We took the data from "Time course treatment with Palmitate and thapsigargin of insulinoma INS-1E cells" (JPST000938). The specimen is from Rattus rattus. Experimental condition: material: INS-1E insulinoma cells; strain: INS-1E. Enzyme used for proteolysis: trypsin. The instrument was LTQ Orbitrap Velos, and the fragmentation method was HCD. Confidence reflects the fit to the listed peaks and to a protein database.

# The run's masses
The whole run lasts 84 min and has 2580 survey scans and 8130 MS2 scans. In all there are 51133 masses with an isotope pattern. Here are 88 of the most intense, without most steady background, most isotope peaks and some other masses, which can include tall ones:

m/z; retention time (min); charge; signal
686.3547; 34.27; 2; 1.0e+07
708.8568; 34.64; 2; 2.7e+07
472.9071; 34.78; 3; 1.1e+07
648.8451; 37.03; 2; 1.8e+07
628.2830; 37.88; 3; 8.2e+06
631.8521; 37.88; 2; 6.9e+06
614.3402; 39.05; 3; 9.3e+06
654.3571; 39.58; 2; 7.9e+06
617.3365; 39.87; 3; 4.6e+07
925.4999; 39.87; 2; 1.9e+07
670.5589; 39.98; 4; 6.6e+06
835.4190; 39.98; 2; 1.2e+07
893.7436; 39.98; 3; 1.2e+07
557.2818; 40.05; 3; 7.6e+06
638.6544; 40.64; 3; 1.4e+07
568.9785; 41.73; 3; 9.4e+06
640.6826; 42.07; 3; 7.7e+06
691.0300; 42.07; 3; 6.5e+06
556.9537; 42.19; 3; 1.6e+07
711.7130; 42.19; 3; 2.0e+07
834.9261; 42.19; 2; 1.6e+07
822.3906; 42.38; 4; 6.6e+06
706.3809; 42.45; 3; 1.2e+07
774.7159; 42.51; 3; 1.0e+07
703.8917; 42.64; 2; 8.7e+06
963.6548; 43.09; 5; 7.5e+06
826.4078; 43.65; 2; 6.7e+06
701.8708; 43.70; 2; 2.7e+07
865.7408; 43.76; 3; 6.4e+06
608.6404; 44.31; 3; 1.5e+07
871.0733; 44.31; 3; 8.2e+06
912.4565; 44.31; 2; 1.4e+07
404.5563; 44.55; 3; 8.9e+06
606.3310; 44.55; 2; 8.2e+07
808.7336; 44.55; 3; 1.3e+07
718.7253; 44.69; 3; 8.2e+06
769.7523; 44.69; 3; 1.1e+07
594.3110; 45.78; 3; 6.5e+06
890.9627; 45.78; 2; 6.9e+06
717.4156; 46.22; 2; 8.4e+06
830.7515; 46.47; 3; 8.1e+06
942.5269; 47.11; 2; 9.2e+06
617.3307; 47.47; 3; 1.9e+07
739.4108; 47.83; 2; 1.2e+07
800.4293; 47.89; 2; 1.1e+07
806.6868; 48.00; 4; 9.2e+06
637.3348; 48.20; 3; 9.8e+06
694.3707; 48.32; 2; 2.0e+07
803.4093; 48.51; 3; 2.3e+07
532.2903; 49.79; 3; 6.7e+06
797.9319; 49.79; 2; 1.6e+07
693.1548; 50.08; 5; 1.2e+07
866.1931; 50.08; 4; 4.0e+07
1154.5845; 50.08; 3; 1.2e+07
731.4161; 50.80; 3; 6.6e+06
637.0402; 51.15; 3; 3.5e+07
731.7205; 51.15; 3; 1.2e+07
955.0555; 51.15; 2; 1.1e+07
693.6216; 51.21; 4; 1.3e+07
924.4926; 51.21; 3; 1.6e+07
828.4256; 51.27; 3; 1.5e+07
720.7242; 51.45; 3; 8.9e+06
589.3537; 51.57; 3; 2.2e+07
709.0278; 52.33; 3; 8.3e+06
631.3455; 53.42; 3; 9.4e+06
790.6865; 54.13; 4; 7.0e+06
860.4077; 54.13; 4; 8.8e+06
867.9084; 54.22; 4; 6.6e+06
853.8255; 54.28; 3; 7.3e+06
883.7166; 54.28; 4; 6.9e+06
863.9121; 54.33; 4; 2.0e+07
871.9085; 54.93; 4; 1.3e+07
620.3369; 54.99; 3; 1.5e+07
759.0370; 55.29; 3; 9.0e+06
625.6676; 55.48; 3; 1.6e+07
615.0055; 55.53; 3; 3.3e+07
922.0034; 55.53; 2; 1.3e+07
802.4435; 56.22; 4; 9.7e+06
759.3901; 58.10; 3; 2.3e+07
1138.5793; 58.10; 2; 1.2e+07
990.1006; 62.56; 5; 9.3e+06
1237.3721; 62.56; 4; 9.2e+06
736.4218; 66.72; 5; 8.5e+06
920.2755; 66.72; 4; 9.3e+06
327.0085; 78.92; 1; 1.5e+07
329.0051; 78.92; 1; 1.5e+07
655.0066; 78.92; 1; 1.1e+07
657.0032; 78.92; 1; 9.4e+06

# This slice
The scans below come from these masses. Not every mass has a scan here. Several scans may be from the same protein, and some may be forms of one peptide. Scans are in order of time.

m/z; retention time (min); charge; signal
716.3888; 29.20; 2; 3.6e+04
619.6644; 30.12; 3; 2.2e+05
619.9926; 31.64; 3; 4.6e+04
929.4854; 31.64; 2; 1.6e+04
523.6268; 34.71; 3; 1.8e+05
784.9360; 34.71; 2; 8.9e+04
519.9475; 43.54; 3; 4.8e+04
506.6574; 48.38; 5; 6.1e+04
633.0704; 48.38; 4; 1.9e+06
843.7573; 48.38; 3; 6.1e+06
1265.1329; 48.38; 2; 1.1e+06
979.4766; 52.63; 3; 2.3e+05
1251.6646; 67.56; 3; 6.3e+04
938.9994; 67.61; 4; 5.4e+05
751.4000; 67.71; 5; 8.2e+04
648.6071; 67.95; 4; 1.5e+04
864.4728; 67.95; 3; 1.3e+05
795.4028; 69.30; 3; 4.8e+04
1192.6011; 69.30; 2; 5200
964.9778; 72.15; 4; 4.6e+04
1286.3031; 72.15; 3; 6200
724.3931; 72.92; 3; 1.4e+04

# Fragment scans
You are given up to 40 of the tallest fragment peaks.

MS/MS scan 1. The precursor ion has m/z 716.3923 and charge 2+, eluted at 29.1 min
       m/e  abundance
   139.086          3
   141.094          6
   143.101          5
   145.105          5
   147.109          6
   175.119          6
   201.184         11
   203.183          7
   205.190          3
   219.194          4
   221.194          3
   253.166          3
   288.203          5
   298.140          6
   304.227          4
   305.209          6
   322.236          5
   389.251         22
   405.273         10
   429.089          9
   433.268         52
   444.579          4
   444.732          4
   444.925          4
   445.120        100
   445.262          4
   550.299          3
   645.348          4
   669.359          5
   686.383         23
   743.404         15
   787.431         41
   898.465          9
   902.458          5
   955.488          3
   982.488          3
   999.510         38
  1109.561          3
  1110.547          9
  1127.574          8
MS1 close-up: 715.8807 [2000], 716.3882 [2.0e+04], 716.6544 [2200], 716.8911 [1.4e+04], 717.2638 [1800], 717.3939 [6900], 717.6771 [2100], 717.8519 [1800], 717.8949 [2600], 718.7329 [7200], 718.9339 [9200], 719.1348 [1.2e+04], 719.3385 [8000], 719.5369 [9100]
Putative peptide: (+304.21)-QPDTPAELRT
Posterior probability: 99%
Fragment annotation: int(PAE) at 298.14, intact tag at 305.21, y3 at 389.25, a1 at 405.27, b1 at 433.27, b3 at 645.35, y6-NH3 at 669.36, y6 at 686.38, y7 at 787.43, y8 at 902.46, y9-NH3 at 982.49, y9 at 999.51

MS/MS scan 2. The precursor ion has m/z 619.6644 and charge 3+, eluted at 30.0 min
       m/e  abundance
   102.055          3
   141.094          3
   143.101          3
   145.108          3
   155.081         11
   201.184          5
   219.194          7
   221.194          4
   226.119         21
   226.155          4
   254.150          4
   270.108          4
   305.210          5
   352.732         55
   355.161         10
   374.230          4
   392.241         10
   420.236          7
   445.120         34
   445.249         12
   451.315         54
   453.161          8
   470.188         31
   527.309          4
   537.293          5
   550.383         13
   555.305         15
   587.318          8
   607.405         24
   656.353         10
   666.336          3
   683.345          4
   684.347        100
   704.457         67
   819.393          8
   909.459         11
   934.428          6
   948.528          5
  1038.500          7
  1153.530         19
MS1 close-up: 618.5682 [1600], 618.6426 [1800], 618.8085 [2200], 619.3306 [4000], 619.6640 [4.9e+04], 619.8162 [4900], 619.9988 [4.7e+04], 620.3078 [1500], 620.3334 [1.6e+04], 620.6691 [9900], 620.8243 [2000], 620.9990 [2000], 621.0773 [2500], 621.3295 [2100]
Putative peptide: (+304.21)-SYEPQEDPGVK(+304.21)
Posterior probability: 99%
Fragment annotation: imm(E) at 102.06, int(PG) at 155.08, int(PQ) at 226.12, int(PGV) at 254.15, int(DPG) at 270.11, intact tag at 305.21, y4++ at 352.73, int(EPQ) at 355.16, b1 at 392.24, y1 at 451.32, int(PQED) at 470.19, a2 at 527.31, b2-H2O at 537.29, y2 at 550.38, b2 at 555.31, y8++ at 587.32, y3 at 607.41, a3 at 656.35, b3-H2O at 666.34, b3 at 684.35, y4 at 704.46, b5 at 909.46, y6 at 948.53, b6 at 1038.50, b7 at 1153.53

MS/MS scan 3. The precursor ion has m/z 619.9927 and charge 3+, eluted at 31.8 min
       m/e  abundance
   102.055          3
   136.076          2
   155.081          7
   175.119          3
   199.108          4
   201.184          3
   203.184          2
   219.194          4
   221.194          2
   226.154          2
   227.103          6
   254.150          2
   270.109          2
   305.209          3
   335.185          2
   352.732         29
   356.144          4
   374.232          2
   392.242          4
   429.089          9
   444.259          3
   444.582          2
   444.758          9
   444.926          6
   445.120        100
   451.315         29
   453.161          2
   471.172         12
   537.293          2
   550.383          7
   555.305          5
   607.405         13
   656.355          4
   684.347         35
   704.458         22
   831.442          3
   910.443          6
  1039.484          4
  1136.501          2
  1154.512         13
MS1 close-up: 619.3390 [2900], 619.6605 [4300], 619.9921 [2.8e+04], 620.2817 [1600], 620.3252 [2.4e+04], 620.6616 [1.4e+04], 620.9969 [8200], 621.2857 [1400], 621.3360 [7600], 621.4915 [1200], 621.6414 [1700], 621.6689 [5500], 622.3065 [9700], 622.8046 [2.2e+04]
Compared with scan 2, the neutral mass is about 0.98 Da heavier. Recurring here: that scan's b1, b2, b3, y1, y2, y3, y4 and y4++. Shifted by that mass: that scan's b5 to 910.44, b6 to 1039.48, b7 to 1154.51.
Putative peptide: (+304.21)-SYEPQ(+0.98)EDPGVK(+304.21)
Posterior probability: 98%
Fragment annotation: imm(E) at 102.06, imm(Y) at 136.08, int(PG) at 155.08, int(EP-CO) at 199.11, int(EP) at 227.10, int(PGV) at 254.15, int(DPG) at 270.11, intact tag at 305.21, y4++ at 352.73, int(EPQ(+0.98)) at 356.14, b1 at 392.24, y1 at 451.32, int(PQ(+0.98)ED) at 471.17, b2-H2O at 537.29, y2 at 550.38, b2 at 555.31, y3 at 607.41, a3 at 656.36, b3 at 684.35, y4 at 704.46, b5 at 910.44, b6 at 1039.48, b7-H2O at 1136.50, b7 at 1154.51

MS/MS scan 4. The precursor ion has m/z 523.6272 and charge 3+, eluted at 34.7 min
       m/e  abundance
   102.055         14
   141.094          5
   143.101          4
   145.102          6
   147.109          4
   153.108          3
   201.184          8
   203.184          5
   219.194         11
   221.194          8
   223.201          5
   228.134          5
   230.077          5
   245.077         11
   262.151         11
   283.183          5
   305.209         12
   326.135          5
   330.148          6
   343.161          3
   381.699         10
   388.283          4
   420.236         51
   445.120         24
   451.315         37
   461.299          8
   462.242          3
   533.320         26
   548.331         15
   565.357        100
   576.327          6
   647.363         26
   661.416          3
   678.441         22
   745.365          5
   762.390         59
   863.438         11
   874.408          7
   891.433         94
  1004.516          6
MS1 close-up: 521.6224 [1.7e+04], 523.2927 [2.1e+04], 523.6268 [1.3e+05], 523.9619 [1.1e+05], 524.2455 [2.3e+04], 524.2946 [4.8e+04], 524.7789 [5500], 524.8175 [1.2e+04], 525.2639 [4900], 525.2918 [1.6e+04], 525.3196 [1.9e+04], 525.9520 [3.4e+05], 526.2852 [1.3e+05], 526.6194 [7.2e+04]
Putative peptide: (+304.21)-DLNDEINK(+304.21)
Posterior probability: 99%
Fragment annotation: imm(E) at 102.06, int(LN) at 228.13, int(ND) at 230.08, int(DE) at 245.08, y2++ at 283.18, intact tag at 305.21, int(LND) at 343.16, b1 at 420.24, y1 at 451.32, b2 at 533.32, y2-NH3 at 548.33, y2 at 565.36, b3 at 647.36, y3-NH3 at 661.42, y3 at 678.44, b4-NH3 at 745.37, b4 at 762.39, a5 at 863.44, b5-NH3 at 874.41, b5 at 891.43, b6 at 1004.52

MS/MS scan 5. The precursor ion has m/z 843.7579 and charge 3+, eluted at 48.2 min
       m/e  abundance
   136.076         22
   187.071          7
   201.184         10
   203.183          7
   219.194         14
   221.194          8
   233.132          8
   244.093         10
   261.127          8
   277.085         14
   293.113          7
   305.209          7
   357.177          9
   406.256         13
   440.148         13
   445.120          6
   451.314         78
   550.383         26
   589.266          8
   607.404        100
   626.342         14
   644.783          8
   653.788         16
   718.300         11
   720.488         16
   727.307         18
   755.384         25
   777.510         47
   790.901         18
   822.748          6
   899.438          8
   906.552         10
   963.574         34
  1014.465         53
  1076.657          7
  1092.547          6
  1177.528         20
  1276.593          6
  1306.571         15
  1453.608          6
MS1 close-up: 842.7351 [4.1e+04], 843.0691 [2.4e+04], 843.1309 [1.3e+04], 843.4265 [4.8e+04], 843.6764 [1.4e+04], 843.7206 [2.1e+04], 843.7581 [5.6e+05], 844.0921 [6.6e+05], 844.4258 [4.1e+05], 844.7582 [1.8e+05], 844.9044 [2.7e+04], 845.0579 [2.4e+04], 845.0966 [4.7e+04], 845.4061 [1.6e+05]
Putative peptide: (+304.21)-TGYESGDYEM(+15.99)LGEGLGVK(+304.21)
Posterior probability: 99%
Fragment annotation: imm(Y) at 136.08, int(GE) at 187.07, int(M(+15.99)L-CO) at 233.13, int(GEG) at 244.09, int(M(+15.99)L) at 261.13, int(EM(+15.99)) at 277.09, int(YE) at 293.11, intact tag at 305.21, int(LGEG) at 357.18, b1 at 406.26, int(YEM(+15.99)) at 440.15, y1 at 451.31, y2 at 550.38, y3 at 607.40, b3 at 626.34, y4 at 720.49, b4 at 755.38, y5 at 777.51, b6 at 899.44, y6 at 906.55, y7 at 963.57, b7 at 1014.47, y8 at 1076.66, b8 at 1177.53, b9 at 1306.57, b10 at 1453.61

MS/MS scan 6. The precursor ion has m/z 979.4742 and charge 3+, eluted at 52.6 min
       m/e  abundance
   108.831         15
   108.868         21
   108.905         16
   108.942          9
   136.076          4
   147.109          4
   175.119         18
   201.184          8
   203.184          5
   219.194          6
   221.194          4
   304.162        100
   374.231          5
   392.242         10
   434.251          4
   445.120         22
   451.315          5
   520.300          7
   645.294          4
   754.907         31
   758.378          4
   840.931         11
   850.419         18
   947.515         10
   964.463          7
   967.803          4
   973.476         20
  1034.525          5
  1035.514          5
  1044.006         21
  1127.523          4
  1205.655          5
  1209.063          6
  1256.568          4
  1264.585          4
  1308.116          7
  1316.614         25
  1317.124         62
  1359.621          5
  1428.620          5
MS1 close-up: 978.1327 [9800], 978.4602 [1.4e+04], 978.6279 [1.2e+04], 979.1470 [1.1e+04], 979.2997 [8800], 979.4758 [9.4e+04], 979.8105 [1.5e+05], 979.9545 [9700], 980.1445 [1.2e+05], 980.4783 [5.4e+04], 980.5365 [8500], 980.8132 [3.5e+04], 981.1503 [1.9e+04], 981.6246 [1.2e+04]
Putative peptide: unidentified

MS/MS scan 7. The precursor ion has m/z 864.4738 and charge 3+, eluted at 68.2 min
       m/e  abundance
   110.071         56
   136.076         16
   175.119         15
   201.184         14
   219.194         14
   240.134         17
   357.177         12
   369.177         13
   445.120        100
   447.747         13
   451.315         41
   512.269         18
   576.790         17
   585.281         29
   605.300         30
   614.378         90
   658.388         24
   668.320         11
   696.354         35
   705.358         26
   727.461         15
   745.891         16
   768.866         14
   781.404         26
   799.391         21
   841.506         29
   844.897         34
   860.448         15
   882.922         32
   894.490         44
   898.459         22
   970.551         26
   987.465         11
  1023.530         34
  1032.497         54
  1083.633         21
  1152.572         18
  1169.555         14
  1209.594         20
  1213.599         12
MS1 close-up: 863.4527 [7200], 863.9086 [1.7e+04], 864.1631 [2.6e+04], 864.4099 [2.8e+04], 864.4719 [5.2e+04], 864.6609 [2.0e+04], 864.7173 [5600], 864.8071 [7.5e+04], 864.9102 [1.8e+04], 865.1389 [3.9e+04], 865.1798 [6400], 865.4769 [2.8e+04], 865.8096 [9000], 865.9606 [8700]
Putative peptide: (+304.21)-M(+15.99)TDLLEEGVTVIENIYK(+304.21)
Posterior probability: 99%
Fragment annotation: imm(Y) at 136.08, int(IEN) at 357.18, y1 at 451.32, y2 at 614.38, b3 at 668.32, y3 at 727.46, b4 at 781.40, y4 at 841.51, b5 at 894.49, y5 at 970.55, b6 at 1023.53, y6 at 1083.63, b7 at 1152.57, b8 at 1209.59

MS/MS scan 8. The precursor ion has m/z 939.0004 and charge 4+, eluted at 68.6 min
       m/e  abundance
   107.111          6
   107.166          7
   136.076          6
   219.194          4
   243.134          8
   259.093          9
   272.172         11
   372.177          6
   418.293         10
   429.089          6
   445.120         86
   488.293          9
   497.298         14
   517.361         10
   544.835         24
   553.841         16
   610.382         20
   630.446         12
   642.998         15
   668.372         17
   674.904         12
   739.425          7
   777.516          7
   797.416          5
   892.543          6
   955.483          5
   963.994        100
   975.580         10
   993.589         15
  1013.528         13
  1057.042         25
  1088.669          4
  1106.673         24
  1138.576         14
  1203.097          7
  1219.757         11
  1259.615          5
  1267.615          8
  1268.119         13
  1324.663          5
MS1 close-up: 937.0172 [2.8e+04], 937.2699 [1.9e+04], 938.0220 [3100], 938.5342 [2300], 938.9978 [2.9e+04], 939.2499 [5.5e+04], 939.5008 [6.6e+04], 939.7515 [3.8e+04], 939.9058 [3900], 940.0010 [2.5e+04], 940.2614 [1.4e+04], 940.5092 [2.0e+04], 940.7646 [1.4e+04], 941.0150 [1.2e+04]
Putative peptide: (+304.21)-IVLFDTLLEEYSVPNK(+304.21)DNQEEPGLEPR
Posterior probability: 99%
Fragment annotation: imm(Y) at 136.08, int(LE) at 243.13, int(EE) at 259.09, y2 at 272.17, int(LEE) at 372.18, b1 at 418.29, b2 at 517.36, b3 at 630.45, y14+++ at 643.00, y6 at 668.37, b4 at 777.52, y7 at 797.42, b5 at 892.54, y14-NH3++ at 955.48, y14++ at 963.99, b6-H2O at 975.58, b6 at 993.59, y15++ at 1013.53, y16++ at 1057.04, b7-H2O at 1088.67, b7 at 1106.67, y17++ at 1138.58, y18++ at 1203.10, b8 at 1219.76, y19++ at 1267.62, y19++ 13C at 1268.12

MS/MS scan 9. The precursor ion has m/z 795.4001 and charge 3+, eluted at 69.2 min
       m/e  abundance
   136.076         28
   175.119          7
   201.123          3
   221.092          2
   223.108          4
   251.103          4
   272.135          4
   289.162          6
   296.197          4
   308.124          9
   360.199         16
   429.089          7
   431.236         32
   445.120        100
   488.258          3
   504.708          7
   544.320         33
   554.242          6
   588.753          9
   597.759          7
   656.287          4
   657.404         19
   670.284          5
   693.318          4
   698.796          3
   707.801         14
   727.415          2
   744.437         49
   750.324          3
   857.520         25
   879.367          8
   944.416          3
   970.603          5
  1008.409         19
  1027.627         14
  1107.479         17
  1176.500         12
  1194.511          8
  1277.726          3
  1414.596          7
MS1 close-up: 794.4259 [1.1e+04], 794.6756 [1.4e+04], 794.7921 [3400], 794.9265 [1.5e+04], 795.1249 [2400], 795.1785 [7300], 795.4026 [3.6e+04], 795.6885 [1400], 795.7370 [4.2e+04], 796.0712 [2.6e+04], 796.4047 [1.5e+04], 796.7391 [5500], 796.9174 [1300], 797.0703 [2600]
Putative peptide: (+42.01)-AAFRDM(+15.99)EEVSYGLLSLLAANR
Posterior probability: 99%
Fragment annotation: imm(Y) at 136.08, y1 at 175.12, int(LS) at 201.12, int(YG) at 221.09, int(SY-CO) at 223.11, int(SY) at 251.10, y2-NH3 at 272.14, y2 at 289.16, int(SYG) at 308.12, y3 at 360.20, y4 at 431.24, b4 at 488.26, b8++ at 504.71, y5 at 544.32, b9++ at 554.24, b10-H2O++ at 588.75, b10++ at 597.76, y6 at 657.40, b11-H2O++ at 670.28, b12-H2O++ at 698.80, b12++ at 707.80, y7-NH3 at 727.42, y7 at 744.44, b6 at 750.32, y8 at 857.52, b7 at 879.37, b8-CH4SO at 944.42, y9 at 970.60, b8 at 1008.41, y10 at 1027.63, b9 at 1107.48, b10-H2O at 1176.50, b10 at 1194.51, y12 at 1277.73, b12 at 1414.60

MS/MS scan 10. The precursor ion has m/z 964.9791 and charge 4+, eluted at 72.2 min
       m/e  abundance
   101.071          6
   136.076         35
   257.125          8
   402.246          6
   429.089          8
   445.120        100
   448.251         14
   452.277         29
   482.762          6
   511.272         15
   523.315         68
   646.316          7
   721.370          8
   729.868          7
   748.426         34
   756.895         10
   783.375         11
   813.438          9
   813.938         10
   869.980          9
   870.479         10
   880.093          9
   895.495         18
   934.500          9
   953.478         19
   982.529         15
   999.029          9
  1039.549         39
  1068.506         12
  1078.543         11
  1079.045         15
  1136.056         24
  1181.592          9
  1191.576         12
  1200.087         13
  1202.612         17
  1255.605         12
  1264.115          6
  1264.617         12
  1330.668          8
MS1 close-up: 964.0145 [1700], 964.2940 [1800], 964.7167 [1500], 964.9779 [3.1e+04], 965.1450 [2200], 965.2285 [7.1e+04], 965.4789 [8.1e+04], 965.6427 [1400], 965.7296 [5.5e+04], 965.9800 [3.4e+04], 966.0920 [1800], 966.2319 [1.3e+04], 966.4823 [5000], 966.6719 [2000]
Putative peptide: (+304.21)-FAPQFSGYQQQDC(+57.02)QELLAFLLDGLHEDLNR
Posterior probability: 99%
Fragment annotation: imm(Q) at 101.07, imm(Y) at 136.08, int(QQ) at 257.13, y3 at 402.25, b1 at 452.28, b2 at 523.32, y5 at 646.32, y12++ at 721.37, b4 at 748.43, y13++ at 756.90, y6 at 783.38, y14++ at 813.44, y14++ 13C at 813.94, y15++ at 869.98, y15++ 13C at 870.48, b5 at 895.50, y16++ at 934.50, y8 at 953.48, b6 at 982.53, b7 at 1039.55, y9 at 1068.51, y18++ at 1078.54, y18++ 13C at 1079.05, y19++ at 1136.06, y10 at 1181.59, y20-NH3++ at 1191.58, y20++ at 1200.09, b8 at 1202.61, y21-NH3++ at 1255.61, y21++ at 1264.12, y21++ 13C at 1264.62, b9 at 1330.67

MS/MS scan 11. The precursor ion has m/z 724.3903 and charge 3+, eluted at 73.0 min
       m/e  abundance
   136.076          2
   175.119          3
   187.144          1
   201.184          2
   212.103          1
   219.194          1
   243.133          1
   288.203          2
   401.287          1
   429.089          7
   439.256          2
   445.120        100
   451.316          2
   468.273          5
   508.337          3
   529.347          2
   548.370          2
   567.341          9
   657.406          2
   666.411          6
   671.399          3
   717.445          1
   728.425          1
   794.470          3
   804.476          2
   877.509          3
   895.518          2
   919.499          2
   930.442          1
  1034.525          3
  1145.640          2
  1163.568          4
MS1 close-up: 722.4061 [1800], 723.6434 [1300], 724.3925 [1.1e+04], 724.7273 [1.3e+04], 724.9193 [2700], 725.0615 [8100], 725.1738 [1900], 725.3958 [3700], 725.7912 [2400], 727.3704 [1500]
Putative peptide: (+304.21)-YVVQTLEDDFQQILR
Posterior probability: 99%
Fragment annotation: imm(Y) at 136.08, y1 at 175.12, y2 at 288.20, y3 at 401.29, b1 at 468.27, y4 at 529.35, b2 at 567.34, y5 at 657.41, b3 at 666.41, b4 at 794.47, y6 at 804.48, b5-H2O at 877.51, b5 at 895.52, y7 at 919.50, y8 at 1034.53, y9 at 1163.57

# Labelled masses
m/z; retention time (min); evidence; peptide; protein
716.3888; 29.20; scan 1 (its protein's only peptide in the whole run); (+304.21)-QPDTPAELRT; Gstz1 (rests on one peptide)
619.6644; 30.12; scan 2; (+304.21)-SYEPQEDPGVK(+304.21); Taldo1
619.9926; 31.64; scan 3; (+304.21)-SYEPQ(+0.98)EDPGVK(+304.21); Taldo1
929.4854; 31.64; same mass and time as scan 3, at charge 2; (+304.21)-SYEPQ(+0.98)EDPGVK(+304.21); Taldo1
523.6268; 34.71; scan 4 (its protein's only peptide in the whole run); (+304.21)-DLNDEINK(+304.21); Isy1 (rests on one peptide)
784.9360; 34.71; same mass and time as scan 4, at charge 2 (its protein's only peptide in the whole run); (+304.21)-DLNDEINK(+304.21); Isy1 (rests on one peptide)
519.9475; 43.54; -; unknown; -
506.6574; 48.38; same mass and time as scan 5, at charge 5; (+304.21)-TGYESGDYEM(+15.99)LGEGLGVK(+304.21); Dctn2
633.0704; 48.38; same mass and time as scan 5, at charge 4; (+304.21)-TGYESGDYEM(+15.99)LGEGLGVK(+304.21); Dctn2
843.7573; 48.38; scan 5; (+304.21)-TGYESGDYEM(+15.99)LGEGLGVK(+304.21); Dctn2
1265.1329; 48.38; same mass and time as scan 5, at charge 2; (+304.21)-TGYESGDYEM(+15.99)LGEGLGVK(+304.21); Dctn2
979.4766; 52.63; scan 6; unknown; -
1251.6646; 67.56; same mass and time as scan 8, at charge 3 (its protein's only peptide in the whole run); (+304.21)-IVLFDTLLEEYSVPNK(+304.21)DNQEEPGLEPR; Zmpste24 (rests on one peptide)
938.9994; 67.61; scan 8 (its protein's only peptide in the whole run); (+304.21)-IVLFDTLLEEYSVPNK(+304.21)DNQEEPGLEPR; Zmpste24 (rests on one peptide)
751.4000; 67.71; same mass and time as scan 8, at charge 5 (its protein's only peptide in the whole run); (+304.21)-IVLFDTLLEEYSVPNK(+304.21)DNQEEPGLEPR; Zmpste24 (rests on one peptide)
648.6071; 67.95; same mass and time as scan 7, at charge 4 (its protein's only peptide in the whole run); (+304.21)-M(+15.99)TDLLEEGVTVIENIYK(+304.21); Stxbp3 (rests on one peptide)
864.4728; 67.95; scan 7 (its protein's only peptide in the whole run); (+304.21)-M(+15.99)TDLLEEGVTVIENIYK(+304.21); Stxbp3 (rests on one peptide)
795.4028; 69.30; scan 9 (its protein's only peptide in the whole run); (+42.01)-AAFRDM(+15.99)EEVSYGLLSLLAANR; Spc24 (rests on one peptide)
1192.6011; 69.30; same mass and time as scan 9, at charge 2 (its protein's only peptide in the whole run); (+42.01)-AAFRDM(+15.99)EEVSYGLLSLLAANR; Spc24 (rests on one peptide)
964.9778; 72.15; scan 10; (+304.21)-FAPQFSGYQQQDC(+57.02)QELLAFLLDGLHEDLNR; Usp15
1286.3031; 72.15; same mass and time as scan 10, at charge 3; (+304.21)-FAPQFSGYQQQDC(+57.02)QELLAFLLDGLHEDLNR; Usp15
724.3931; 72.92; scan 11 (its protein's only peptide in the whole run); (+304.21)-YVVQTLEDDFQQILR; Simc1 (rests on one peptide)